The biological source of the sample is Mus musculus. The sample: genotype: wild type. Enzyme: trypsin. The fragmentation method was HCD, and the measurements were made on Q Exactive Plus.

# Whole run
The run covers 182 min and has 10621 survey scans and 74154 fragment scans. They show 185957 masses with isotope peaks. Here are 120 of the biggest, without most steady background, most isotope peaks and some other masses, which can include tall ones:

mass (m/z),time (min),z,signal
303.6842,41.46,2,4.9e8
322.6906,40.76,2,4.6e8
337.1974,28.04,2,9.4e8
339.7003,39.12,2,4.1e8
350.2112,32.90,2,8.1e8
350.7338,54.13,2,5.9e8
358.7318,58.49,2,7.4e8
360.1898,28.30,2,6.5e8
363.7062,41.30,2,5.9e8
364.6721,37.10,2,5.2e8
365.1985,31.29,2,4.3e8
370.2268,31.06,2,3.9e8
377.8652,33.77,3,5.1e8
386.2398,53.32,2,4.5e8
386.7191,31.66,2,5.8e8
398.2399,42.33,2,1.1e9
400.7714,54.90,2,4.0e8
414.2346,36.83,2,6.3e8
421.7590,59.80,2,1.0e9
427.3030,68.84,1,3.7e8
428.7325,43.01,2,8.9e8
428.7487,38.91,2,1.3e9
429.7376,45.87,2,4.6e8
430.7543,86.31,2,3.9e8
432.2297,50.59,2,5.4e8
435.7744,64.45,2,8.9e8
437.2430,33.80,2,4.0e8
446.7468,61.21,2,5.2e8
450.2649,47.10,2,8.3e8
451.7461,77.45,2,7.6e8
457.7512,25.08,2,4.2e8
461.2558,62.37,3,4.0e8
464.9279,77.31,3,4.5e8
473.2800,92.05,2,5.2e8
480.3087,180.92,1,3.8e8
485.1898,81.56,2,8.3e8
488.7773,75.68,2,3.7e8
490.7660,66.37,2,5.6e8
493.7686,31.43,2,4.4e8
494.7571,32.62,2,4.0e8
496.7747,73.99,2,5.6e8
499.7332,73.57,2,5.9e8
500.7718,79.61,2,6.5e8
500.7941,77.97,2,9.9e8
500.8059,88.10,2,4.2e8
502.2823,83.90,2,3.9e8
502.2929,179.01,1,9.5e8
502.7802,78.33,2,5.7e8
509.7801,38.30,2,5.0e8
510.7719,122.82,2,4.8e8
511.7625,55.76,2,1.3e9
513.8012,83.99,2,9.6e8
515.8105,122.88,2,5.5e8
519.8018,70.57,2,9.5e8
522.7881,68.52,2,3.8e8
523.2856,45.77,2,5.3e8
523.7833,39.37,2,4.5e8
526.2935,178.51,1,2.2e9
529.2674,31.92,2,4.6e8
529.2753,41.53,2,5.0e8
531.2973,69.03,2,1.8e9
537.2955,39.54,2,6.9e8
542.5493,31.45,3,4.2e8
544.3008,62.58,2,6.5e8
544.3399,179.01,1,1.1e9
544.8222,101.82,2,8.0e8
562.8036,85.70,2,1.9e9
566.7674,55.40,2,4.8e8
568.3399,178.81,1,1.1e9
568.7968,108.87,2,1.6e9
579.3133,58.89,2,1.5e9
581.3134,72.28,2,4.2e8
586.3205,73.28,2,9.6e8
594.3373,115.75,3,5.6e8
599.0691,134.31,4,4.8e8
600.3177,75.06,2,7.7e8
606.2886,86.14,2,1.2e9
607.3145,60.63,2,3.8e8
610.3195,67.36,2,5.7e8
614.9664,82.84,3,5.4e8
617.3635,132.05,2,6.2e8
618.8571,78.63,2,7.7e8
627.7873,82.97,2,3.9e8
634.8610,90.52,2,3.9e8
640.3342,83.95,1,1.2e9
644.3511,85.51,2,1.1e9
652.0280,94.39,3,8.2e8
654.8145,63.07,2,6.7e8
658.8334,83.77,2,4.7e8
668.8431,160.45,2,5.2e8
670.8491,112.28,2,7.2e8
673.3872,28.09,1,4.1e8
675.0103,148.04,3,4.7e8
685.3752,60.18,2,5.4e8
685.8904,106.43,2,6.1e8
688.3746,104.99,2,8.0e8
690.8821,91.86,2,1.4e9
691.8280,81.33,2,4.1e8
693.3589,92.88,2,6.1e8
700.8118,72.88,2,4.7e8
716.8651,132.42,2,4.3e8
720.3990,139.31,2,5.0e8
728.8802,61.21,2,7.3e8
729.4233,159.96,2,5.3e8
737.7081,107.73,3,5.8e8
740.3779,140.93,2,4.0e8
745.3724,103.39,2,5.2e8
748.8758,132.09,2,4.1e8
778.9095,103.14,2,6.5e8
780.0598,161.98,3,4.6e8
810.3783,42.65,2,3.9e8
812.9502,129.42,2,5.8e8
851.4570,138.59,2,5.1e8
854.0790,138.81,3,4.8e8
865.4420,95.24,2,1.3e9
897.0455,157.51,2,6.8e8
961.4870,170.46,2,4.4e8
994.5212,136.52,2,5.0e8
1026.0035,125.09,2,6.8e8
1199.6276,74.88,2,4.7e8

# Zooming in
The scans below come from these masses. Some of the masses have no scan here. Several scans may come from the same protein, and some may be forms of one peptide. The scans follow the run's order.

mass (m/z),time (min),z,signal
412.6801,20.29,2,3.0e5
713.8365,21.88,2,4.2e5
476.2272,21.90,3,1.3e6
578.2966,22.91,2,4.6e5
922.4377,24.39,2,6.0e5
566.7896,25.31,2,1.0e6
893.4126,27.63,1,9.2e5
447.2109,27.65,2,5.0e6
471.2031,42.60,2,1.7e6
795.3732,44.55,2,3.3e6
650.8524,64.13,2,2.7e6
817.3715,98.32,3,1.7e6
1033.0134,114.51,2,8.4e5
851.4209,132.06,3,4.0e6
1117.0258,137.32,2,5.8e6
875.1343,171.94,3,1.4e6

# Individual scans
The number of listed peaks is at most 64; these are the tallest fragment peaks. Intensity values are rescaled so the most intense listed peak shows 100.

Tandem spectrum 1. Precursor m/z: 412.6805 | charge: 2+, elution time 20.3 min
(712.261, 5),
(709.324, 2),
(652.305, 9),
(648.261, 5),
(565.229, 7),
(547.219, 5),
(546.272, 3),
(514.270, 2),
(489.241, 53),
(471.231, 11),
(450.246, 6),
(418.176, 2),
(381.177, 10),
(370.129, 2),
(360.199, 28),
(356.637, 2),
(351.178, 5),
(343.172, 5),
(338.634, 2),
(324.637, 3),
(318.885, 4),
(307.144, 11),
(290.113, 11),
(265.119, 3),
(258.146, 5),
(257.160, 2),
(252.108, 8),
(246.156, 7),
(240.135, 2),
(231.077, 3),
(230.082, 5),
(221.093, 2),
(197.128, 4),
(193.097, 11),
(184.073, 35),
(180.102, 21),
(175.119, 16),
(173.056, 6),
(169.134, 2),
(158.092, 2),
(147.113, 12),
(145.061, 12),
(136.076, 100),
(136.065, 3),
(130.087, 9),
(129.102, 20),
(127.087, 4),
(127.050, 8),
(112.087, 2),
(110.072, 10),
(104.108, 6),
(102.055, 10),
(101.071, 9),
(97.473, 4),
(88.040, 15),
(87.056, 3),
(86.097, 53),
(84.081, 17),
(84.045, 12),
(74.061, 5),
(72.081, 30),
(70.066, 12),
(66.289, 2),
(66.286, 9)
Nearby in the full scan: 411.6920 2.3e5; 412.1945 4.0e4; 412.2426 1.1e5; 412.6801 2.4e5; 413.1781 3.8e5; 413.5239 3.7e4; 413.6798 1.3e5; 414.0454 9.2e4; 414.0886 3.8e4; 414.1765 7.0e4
Sequences that fit: {"DGYENAR": "confident"}
Interpreted peaks:
y1 175.119
y2 246.156
y3 360.199
y4 489.241
y5 652.305
y6 709.324
b2 173.056
y1-NH3 158.092
y3-NH3 343.172
y4-H2O 471.231
a1 88.040
a2 145.061
imm. E-H2O 84.045
imm. N 87.056
imm. E 102.055
imm. R-NH3 112.087
imm. Y 136.076

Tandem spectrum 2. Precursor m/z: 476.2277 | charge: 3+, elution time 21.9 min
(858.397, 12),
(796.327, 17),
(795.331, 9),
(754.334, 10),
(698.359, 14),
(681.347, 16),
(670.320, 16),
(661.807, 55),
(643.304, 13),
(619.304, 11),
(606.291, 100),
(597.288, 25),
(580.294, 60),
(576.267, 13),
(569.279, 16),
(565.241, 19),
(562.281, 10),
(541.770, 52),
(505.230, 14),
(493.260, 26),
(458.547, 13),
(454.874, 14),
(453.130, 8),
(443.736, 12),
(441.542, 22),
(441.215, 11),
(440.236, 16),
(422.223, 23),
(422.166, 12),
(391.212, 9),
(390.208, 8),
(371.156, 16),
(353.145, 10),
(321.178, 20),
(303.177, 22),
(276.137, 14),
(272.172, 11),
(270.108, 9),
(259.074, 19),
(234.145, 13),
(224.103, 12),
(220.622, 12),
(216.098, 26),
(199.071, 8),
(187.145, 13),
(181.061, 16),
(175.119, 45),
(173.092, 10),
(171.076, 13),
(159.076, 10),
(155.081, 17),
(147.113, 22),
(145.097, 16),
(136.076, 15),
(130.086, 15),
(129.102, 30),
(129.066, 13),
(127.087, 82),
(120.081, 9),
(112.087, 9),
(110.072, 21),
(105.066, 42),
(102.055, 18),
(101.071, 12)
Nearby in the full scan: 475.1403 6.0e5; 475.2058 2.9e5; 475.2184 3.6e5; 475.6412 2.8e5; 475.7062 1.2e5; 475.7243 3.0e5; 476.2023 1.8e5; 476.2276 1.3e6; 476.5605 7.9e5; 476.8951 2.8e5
Sequences that fit: {"SQELREDEHQR": "confident"}
Interpreted peaks:
y1 175.119
y2 303.177
y3 440.236
y3²⁺ 220.622
y4 569.279
y8²⁺ 541.770
y9²⁺ 606.291
y10²⁺ 670.320
b2 216.098
b7 858.397
y3-H2O 422.223
y4-H2O²⁺ 276.137
y6-H2O 795.331
y6-NH3 796.327
y10-NH3²⁺ 661.807
b2-NH3 199.071
imm. Q 101.071
imm. E 102.055
imm. H 110.072
imm. R-NH3 112.087

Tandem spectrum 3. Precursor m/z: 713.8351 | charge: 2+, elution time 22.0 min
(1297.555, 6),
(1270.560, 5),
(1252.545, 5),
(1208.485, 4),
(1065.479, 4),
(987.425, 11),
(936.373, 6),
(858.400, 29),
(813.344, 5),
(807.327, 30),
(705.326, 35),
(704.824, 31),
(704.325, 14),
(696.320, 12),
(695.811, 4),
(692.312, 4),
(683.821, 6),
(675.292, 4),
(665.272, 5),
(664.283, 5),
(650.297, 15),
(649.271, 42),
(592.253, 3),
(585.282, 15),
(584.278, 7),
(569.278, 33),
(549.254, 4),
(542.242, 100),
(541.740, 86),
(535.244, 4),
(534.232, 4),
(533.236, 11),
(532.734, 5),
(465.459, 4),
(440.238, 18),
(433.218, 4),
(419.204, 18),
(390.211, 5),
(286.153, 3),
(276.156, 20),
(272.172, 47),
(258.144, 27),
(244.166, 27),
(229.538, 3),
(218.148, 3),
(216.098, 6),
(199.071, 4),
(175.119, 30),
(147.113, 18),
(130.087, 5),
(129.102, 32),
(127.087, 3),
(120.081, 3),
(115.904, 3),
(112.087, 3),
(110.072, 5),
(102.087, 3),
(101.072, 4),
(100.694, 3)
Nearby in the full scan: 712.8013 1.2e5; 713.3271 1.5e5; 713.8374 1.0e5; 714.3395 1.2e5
Same neutral mass as scan 2, at another charge and at about the same time. Recurring here: that scan's b2, b7, y1, y3 and y4.
Sequences that fit: {"SQELREDEHQR": "probable"}
Interpreted peaks:
y1 175.119
y3 440.238
y4 569.278
y6 813.344
b2 216.098
b7 858.400
b8 987.425
b10 1252.545
y2-NH3 286.153
b2-NH3 199.071
precursor-H2O²⁺ 704.824
precursor-NH3²⁺ 705.326
imm. Q 101.072
imm. H 110.072
imm. R-NH3 112.087

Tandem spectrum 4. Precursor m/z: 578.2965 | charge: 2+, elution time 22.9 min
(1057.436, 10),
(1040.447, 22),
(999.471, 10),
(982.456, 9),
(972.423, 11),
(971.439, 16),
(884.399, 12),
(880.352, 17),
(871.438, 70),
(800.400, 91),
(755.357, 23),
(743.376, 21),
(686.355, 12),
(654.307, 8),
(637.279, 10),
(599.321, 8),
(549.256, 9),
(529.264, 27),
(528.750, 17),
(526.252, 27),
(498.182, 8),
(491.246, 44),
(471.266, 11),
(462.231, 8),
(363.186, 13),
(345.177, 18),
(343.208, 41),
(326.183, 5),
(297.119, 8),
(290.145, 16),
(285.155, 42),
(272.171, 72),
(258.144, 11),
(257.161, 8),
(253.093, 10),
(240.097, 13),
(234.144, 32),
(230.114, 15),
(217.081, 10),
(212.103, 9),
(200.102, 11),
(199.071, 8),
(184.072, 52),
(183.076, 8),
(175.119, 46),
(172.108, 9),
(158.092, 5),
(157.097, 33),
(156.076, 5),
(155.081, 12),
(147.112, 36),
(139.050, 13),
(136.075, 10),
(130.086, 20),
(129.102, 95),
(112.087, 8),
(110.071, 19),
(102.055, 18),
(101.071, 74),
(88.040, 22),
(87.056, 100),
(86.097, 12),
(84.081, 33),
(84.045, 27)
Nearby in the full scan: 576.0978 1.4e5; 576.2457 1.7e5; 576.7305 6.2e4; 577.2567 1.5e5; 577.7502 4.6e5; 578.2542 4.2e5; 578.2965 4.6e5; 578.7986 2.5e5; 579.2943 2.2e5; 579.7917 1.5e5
Sequences that fit: {"GVQAGGSQQPAR": "confident"}
Interpreted peaks:
y1 175.119
y3 343.208
y4 471.266
y5 599.321
y6 686.355
y7 743.376
y8 800.400
y9 871.438
b2 157.097
b3 285.155
y1-NH3 158.092
y3-NH3 326.183
y7-H2O²⁺ 363.186
y10-H2O²⁺ 491.246
a2 129.102
a3 257.161
imm. Q-NH3 84.045
imm. Q 101.071
imm. R-NH3 112.087

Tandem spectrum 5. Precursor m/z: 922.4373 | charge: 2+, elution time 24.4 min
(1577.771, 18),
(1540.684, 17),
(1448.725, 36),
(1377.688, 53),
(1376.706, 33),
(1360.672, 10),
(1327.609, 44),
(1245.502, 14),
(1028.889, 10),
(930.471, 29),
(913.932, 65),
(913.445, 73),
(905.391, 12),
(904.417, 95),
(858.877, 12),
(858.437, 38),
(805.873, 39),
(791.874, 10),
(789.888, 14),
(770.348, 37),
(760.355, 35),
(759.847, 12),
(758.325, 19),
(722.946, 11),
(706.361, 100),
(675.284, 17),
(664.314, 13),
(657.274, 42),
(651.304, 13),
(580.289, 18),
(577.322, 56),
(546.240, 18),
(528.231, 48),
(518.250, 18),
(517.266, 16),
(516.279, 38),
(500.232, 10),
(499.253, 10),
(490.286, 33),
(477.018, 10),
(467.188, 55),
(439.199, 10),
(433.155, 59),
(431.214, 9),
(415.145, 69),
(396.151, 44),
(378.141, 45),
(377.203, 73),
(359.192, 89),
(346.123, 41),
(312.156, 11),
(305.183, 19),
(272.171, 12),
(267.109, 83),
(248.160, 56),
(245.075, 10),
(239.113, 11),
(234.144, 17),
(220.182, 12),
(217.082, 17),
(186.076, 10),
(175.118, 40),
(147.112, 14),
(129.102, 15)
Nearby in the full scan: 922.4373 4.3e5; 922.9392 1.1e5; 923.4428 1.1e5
Sequences that fit: {"HEEAPGHRPTTNPN[+0.9840]ASK": "probable"}
Interpreted peaks:
y1 147.112
y2 234.144
y3 305.183
y5 517.266
y9 930.471
y13 1377.688
y14 1448.725
y15 1577.771
b2 267.109
b3 396.151
b4 467.188
b7 758.325
b12 1327.609
b12²⁺ 664.314
b14²⁺ 770.348
b15²⁺ 805.873
y1-H2O 129.102
y5-H2O 499.253
y5-NH3 500.232
y13-NH3 1360.672
b3-H2O 378.141
b5-H2O 546.240
a2 239.113
precursor-H2O²⁺ 913.445
precursor-NH3²⁺ 913.932

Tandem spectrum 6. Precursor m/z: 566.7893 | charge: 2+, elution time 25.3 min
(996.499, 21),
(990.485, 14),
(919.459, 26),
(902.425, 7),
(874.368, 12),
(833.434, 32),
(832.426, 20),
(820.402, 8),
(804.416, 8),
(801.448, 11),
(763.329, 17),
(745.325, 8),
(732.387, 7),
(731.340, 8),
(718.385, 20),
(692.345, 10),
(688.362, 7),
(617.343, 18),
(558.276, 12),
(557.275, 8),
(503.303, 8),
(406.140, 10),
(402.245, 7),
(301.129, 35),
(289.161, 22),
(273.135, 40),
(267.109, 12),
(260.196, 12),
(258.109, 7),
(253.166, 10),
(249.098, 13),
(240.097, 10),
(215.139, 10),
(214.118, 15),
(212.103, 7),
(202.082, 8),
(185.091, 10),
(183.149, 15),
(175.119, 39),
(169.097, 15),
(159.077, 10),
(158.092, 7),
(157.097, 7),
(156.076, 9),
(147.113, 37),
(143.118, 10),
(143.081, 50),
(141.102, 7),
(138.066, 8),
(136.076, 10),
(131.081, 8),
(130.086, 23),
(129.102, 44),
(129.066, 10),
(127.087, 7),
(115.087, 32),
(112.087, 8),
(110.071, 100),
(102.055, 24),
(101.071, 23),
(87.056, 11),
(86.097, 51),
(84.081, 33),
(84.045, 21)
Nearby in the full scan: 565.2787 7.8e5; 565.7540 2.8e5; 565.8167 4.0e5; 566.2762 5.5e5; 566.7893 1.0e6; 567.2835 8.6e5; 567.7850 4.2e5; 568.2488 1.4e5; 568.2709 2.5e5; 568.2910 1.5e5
Sequences that fit: {"AAASNTNTLNR": "confident"}
Interpreted peaks:
y1 175.119
y2 289.161
y3 402.245
y6 718.385
y7 832.426
y8 919.459
b2 143.081
b3 214.118
y1-NH3 158.092
y8-NH3 902.425
a2 115.087
precursor-NH3²⁺ 558.276
imm. L/I 86.097
imm. N 87.056
imm. R-NH3 112.087

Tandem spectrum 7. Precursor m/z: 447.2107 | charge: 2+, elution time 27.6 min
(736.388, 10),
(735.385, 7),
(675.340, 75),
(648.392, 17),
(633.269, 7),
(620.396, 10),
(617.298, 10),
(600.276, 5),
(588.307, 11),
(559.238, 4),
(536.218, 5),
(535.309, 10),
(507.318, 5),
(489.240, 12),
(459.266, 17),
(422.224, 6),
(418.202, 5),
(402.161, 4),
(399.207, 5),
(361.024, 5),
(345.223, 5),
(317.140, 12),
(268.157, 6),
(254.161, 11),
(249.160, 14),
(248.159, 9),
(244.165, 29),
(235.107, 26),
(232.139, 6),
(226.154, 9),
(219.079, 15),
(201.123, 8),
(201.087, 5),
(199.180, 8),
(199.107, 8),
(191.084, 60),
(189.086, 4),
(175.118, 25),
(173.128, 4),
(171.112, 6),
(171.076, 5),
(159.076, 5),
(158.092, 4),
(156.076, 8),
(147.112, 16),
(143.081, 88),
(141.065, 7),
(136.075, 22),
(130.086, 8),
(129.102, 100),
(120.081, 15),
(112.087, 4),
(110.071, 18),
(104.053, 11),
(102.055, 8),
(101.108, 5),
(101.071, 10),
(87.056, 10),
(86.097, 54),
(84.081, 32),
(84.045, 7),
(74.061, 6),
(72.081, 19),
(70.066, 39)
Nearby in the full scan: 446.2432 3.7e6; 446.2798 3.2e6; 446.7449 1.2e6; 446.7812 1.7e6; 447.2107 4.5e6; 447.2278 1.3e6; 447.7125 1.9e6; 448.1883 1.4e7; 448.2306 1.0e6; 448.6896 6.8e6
Sequences that fit: {"SMSENAVR": "confident"}
Interpreted peaks:
y1 175.118
y3 345.223
y4 459.266
y5 588.307
y6 675.340
b2 219.079
y1-NH3 158.092
a2 191.084
internal SENA 402.161
imm. V 72.081
imm. E-H2O 84.045
imm. N 87.056
imm. E 102.055
imm. M 104.053
imm. R-NH3 112.087

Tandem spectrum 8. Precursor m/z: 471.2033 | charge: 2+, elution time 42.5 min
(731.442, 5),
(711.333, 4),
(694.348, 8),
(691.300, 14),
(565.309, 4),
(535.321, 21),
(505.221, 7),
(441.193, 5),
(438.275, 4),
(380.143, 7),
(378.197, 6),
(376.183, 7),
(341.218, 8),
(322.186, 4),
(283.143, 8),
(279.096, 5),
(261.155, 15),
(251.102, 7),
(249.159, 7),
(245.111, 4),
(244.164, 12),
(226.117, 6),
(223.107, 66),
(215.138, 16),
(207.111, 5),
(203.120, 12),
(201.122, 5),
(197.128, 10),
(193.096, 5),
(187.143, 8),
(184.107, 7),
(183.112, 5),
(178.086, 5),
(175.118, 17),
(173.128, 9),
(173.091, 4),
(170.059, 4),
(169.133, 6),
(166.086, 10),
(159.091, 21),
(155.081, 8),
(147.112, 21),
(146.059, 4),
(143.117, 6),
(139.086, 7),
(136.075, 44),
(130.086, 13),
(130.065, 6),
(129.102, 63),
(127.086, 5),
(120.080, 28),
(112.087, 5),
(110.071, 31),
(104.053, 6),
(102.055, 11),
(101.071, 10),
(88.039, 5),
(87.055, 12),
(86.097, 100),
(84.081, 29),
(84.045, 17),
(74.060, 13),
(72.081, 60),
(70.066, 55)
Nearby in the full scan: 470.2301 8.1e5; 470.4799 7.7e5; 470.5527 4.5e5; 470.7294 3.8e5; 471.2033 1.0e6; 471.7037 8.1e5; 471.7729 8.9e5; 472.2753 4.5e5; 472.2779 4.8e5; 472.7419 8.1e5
Sequences that fit: {"SYWEDNK": "confident"}
Interpreted peaks:
y1 147.112
y2 261.155
y3 376.183
y4 505.221
y5 691.300
b2 251.102
y1-H2O 129.102
y1-NH3 130.086
a2 223.107
imm. E-H2O 84.045
imm. K-NH3 84.081
imm. N 87.055
imm. D 88.039
imm. E 102.055
imm. Y 136.075
imm. W 159.091

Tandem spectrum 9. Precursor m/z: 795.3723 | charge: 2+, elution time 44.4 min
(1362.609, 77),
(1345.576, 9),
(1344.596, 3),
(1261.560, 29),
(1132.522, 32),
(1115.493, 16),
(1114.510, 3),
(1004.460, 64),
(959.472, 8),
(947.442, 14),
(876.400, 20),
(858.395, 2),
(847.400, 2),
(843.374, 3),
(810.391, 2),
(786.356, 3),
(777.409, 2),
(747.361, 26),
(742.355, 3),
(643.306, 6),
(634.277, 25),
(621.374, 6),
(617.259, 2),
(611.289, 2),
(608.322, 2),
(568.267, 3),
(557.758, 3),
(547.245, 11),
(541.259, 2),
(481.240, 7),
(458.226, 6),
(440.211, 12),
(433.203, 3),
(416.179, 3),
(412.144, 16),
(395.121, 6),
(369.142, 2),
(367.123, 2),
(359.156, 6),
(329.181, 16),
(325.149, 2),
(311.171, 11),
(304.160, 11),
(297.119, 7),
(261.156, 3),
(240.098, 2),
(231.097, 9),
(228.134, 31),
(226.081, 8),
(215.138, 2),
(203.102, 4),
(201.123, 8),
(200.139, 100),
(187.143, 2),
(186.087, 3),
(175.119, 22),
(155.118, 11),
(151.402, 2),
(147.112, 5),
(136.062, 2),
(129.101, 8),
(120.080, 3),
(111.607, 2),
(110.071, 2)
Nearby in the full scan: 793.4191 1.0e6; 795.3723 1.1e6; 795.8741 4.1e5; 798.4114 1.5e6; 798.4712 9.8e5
Sequences that fit: {"[+57.0215]-AVTEQGAELSNEER": "likely"}
Interpreted peaks:
y1 175.119
y2 304.160
y3 433.203
y4 547.245
y5 634.277
y6 747.361
y7 876.400
y8 947.442
y9 1004.460
y10 1132.522
y11 1261.560
y12 1362.609
b2 228.134
b3 329.181
b4 458.226
b6 643.306
b8 843.374
y3-NH3 416.179
y7-H2O 858.395
y10-H2O 1114.510
y10-NH3 1115.493
y10-H2O²⁺ 557.758
y12-H2O 1344.596
y12-NH3 1345.576
b3-H2O 311.171
b4-H2O 440.211
b5-H2O 568.267
a2 200.139
internal QG 186.087
internal VT 201.123
internal TE-CO 203.102
internal TE 231.097
internal TEQ 359.156

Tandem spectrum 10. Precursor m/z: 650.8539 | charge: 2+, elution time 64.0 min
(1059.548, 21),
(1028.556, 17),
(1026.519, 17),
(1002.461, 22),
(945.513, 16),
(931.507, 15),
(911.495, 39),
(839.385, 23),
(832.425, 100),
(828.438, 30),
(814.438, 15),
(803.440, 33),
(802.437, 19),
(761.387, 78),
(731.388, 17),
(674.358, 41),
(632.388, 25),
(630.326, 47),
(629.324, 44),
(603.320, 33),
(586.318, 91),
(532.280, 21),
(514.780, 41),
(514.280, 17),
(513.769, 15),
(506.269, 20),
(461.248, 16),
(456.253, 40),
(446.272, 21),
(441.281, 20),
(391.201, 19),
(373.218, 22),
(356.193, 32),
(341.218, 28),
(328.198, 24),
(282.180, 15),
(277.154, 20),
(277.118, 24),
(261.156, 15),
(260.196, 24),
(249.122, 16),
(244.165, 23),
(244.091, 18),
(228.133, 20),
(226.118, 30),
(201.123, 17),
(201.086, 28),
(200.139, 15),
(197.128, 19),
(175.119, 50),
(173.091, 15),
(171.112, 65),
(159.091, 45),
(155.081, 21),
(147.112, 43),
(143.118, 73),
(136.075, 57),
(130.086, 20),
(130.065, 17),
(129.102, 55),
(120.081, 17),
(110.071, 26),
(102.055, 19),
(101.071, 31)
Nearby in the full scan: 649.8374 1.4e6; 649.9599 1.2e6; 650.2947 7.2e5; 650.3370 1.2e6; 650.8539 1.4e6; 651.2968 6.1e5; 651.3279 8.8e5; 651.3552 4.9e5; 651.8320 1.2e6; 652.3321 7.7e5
Sequences that fit: {"LGAGGLASAAASAQR": "confident"}
Interpreted peaks:
y1 175.119
y4 461.248
y5 532.280
y6 603.320
y7 674.358
y8 761.387
y9 832.425
y10 945.513
y12 1059.548
b2 171.112
b5 356.193
a2 143.118
a5 328.198
internal GGL 228.133
imm. Q 101.071

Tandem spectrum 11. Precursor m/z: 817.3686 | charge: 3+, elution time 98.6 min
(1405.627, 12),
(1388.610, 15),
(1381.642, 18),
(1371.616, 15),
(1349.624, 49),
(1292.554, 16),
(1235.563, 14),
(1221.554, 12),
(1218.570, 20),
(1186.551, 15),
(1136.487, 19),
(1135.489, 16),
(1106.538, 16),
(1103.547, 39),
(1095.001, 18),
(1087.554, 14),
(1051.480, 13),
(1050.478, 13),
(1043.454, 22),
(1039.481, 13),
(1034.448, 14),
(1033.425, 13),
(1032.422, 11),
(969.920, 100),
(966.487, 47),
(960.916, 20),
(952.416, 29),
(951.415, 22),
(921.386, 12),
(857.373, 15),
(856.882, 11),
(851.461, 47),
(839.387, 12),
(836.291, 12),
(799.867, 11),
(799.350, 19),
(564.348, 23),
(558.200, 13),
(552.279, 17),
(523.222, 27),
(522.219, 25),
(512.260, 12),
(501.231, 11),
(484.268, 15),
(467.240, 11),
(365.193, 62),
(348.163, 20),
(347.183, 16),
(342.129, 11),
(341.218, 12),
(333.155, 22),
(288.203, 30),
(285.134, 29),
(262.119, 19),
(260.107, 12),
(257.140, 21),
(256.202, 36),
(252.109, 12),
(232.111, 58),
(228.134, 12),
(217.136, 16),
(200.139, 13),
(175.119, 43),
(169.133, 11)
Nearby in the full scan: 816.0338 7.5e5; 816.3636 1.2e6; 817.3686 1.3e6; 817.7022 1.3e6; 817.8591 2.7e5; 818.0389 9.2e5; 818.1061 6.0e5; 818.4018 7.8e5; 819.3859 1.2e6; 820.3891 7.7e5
Sequences that fit: {"INHFPEDTDYDHDSAEYLLR": "confident"}
Interpreted peaks:
y1 175.119
y2 288.203
y4 564.348
y7 851.461
y8 966.487
y9 1103.547
y9²⁺ 552.279
y10 1218.570
y11 1381.642
y15²⁺ 921.386
y16²⁺ 969.920
y17²⁺ 1043.454
b2 228.134
b3 365.193
b4 512.260
y16-H2O²⁺ 960.916
y17-H2O²⁺ 1034.448
b3-H2O 347.183
b3-NH3 348.163
a2 200.139
a4 484.268
internal NH 252.109
internal HF-CO 257.140
internal HF 285.134
internal PED 342.129
internal PEDTD 558.200

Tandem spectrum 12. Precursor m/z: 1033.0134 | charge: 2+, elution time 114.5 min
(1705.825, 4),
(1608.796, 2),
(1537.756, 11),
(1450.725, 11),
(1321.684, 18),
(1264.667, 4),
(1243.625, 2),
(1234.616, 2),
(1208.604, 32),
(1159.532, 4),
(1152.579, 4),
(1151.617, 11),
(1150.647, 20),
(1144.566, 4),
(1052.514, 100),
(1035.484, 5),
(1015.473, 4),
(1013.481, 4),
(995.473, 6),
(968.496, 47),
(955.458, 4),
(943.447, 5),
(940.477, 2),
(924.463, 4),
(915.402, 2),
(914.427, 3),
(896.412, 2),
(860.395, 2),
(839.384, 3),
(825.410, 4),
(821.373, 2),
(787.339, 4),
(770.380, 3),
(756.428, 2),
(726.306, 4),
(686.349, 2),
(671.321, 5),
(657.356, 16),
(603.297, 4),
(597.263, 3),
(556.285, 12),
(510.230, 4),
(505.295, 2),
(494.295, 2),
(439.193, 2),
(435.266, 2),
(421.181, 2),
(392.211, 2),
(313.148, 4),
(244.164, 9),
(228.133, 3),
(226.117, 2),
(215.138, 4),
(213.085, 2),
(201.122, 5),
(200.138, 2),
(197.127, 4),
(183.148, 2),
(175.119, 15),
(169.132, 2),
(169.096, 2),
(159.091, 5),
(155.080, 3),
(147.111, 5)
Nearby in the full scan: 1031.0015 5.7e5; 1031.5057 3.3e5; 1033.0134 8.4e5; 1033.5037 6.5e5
Sequences that fit: {"ASGSGPASELGVPGQVDFYAR": "probable"}
Interpreted peaks:
y1 175.119
y4 556.285
y6 770.380
y8 955.458
y9 1052.514
y11 1208.604
y12 1321.684
y13 1450.725
y14 1537.756
y15 1608.796
b11 914.427
b12 1013.481
y9-NH3 1035.484
b6-H2O 439.193
b7-H2O 510.230
b8-H2O 597.263
b9-H2O 726.306
b10-H2O 839.384
b11-H2O 896.412
b12-H2O 995.473
internal GP 155.080
internal PA 169.096
internal VP-CO 169.132
internal VP 197.127
internal QV-CO 200.138
internal GPA 226.117
internal QV 228.133
internal SGPA 313.148

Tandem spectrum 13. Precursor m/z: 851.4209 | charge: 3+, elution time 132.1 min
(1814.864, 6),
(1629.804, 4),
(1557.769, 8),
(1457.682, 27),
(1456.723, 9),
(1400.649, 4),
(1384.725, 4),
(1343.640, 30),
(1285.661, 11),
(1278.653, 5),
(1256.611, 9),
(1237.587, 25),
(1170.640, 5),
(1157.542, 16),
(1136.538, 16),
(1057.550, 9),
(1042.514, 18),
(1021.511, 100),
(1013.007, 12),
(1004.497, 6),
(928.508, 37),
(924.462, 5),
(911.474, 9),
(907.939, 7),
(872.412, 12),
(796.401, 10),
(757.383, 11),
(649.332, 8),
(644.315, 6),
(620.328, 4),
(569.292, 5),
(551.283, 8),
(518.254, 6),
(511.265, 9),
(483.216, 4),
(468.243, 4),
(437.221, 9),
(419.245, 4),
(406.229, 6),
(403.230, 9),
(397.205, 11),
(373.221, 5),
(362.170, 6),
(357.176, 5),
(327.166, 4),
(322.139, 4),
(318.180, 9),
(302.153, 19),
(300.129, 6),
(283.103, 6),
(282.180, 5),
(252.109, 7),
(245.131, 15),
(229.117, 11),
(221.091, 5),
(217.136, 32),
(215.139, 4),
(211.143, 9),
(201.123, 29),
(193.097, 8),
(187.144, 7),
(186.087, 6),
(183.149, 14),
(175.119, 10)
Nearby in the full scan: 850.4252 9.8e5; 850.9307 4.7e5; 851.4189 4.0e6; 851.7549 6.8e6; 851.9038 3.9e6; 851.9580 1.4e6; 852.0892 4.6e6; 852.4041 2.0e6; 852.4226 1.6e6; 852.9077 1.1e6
Sequences that fit: {"DLQGNPIAN[+0.9840]ATISVDGIDHDVTSAK": "probable"}
Interpreted peaks:
y4 406.229
y6 620.328
y7 757.383
y8 872.412
y10 1042.514
y11 1157.542
y12 1256.611
y13 1343.640
y14 1456.723
y15 1557.769
y18 1814.864
y18²⁺ 907.939
y20²⁺ 1013.007
b2 229.117
b3 357.176
y6-NH3²⁺ 302.153
y20-NH3²⁺ 1004.497
a2 201.123
internal PIA 282.180
internal QGN 300.129
internal PIAN[+0.9840] 397.205
internal PIAN[+0.9840]A 468.243
internal PIAN[+0.9840]AT 569.292

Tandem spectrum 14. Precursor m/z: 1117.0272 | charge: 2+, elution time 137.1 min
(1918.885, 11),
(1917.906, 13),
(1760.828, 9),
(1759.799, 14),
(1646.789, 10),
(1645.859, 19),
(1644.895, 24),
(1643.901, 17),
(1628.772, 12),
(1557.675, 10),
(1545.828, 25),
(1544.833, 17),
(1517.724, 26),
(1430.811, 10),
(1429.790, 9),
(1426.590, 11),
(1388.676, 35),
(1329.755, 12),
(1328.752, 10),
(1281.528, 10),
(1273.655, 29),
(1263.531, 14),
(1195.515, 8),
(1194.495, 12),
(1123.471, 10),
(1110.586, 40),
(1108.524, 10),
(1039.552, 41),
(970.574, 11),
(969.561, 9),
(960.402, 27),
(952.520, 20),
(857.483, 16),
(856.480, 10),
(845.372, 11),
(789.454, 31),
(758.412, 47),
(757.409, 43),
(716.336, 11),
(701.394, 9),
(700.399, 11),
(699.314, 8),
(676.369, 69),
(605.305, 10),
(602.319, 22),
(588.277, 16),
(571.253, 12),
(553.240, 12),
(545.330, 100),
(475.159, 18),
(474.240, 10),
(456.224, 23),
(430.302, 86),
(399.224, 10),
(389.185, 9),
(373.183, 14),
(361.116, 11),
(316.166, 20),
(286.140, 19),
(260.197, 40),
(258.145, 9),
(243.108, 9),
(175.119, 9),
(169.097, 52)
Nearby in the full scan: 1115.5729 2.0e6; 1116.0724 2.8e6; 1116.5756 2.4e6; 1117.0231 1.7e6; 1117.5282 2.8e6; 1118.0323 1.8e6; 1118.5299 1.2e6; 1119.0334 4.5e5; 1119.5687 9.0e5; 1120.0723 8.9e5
Sequences that fit: not identified

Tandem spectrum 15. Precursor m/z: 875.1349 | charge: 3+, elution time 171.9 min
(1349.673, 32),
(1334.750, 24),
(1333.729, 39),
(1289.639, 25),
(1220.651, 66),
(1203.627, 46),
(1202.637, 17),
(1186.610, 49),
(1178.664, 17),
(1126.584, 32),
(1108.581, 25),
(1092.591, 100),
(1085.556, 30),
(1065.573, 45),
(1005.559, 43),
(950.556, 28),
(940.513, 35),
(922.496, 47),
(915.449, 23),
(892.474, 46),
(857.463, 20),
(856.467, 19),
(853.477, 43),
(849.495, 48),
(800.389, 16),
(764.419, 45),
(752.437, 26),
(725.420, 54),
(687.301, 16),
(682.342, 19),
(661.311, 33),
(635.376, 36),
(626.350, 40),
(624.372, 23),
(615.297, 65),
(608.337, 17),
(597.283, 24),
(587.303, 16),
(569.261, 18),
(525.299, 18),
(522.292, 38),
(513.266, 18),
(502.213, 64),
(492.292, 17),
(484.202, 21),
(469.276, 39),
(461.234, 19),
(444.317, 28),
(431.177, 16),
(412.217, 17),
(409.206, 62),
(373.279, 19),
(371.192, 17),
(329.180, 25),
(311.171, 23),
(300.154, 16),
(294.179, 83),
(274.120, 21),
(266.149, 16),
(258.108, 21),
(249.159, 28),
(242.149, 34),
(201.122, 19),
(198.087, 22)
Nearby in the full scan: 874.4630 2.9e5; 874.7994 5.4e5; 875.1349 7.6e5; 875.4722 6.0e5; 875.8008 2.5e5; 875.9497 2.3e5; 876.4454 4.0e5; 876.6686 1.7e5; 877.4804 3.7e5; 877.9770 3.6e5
Sequences that fit: {"TPSVQLVQSWYIQSLQELLDFK picked at isotope +1": "confident"}
Interpreted peaks:
y2 294.179
y3 409.206
y4 522.292
y5 635.376
y6 764.419
y7 892.474
y8 1005.559
y9 1092.591
y10 1220.651
y11 1333.729
b5 513.266
b6 626.350
b7 725.420
b8 853.477
b9 940.513
b10 1126.584
b11 1289.639
y10-H2O 1202.637
y10-NH3 1203.627
b6-H2O 608.337
b9-H2O 922.496
b10-H2O 1108.581
internal SL 201.122
internal QL 242.149
internal QE 258.108
internal SW 274.120
internal IQS-H2O 311.171
internal IQS 329.180
internal LQE 371.192
internal PSVQ 412.217
internal QLVQ 469.276
internal PSVQL 525.299
internal PSVQLV 624.372

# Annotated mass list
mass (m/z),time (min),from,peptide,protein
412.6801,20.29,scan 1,DGYENAR,Pdk1
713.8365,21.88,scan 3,SQELREDEHQR,Afg1l
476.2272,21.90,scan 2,SQELREDEHQR,Afg1l
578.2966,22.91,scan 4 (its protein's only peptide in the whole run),GVQAGGSQQPAR,Rin1 (rests on one peptide)
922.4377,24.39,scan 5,HEEAPGHRPTTNPN[+0.9840]ASK,Csrp1
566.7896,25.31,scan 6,AAASNTNTLNR,Cacng8
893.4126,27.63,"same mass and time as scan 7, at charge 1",SMSENAVR,Mff
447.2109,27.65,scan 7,SMSENAVR,Mff
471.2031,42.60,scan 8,SYWEDNK,Cpe
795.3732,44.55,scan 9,[+57.0215]-AVTEQGAELSNEER (uncertain),"Ywhaq, if the peptide is right"
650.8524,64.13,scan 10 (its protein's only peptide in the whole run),LGAGGLASAAASAQR,Prrt1 (rests on one peptide)
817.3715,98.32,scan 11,INHFPEDTDYDHDSAEYLLR,Cacng8
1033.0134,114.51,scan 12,ASGSGPASELGVPGQVDFYAR,Pdk1
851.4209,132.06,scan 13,DLQGNPIAN[+0.9840]ATISVDGIDHDVTSAK,Cpe
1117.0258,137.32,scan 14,unassigned,-
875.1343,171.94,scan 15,TPSVQLVQSWYIQSLQELLDFK picked at isotope +1,Pdk1

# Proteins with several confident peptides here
- Scans 1, 12 and 15: 3 peptides of [Pyruvate dehydrogenase (acetyl-transferring)] kinase isozyme 1, mitochondrial (Pdk1, Q8BFP9). These scans cover residues 31-51, 104-125 and 229-235 of its 434 residues.
- Scans 6 and 11: 2 peptides of Voltage-dependent calcium channel gamma-8 subunit (Cacng8, Q8VHW2). These scans cover residues 103-122 and 408-418 of its 423 residues.
- Scans 8 and 13: 2 peptides of Carboxypeptidase E (Cpe, Q00493). These scans cover residues 356-362 and 382-406 of its 476 residues.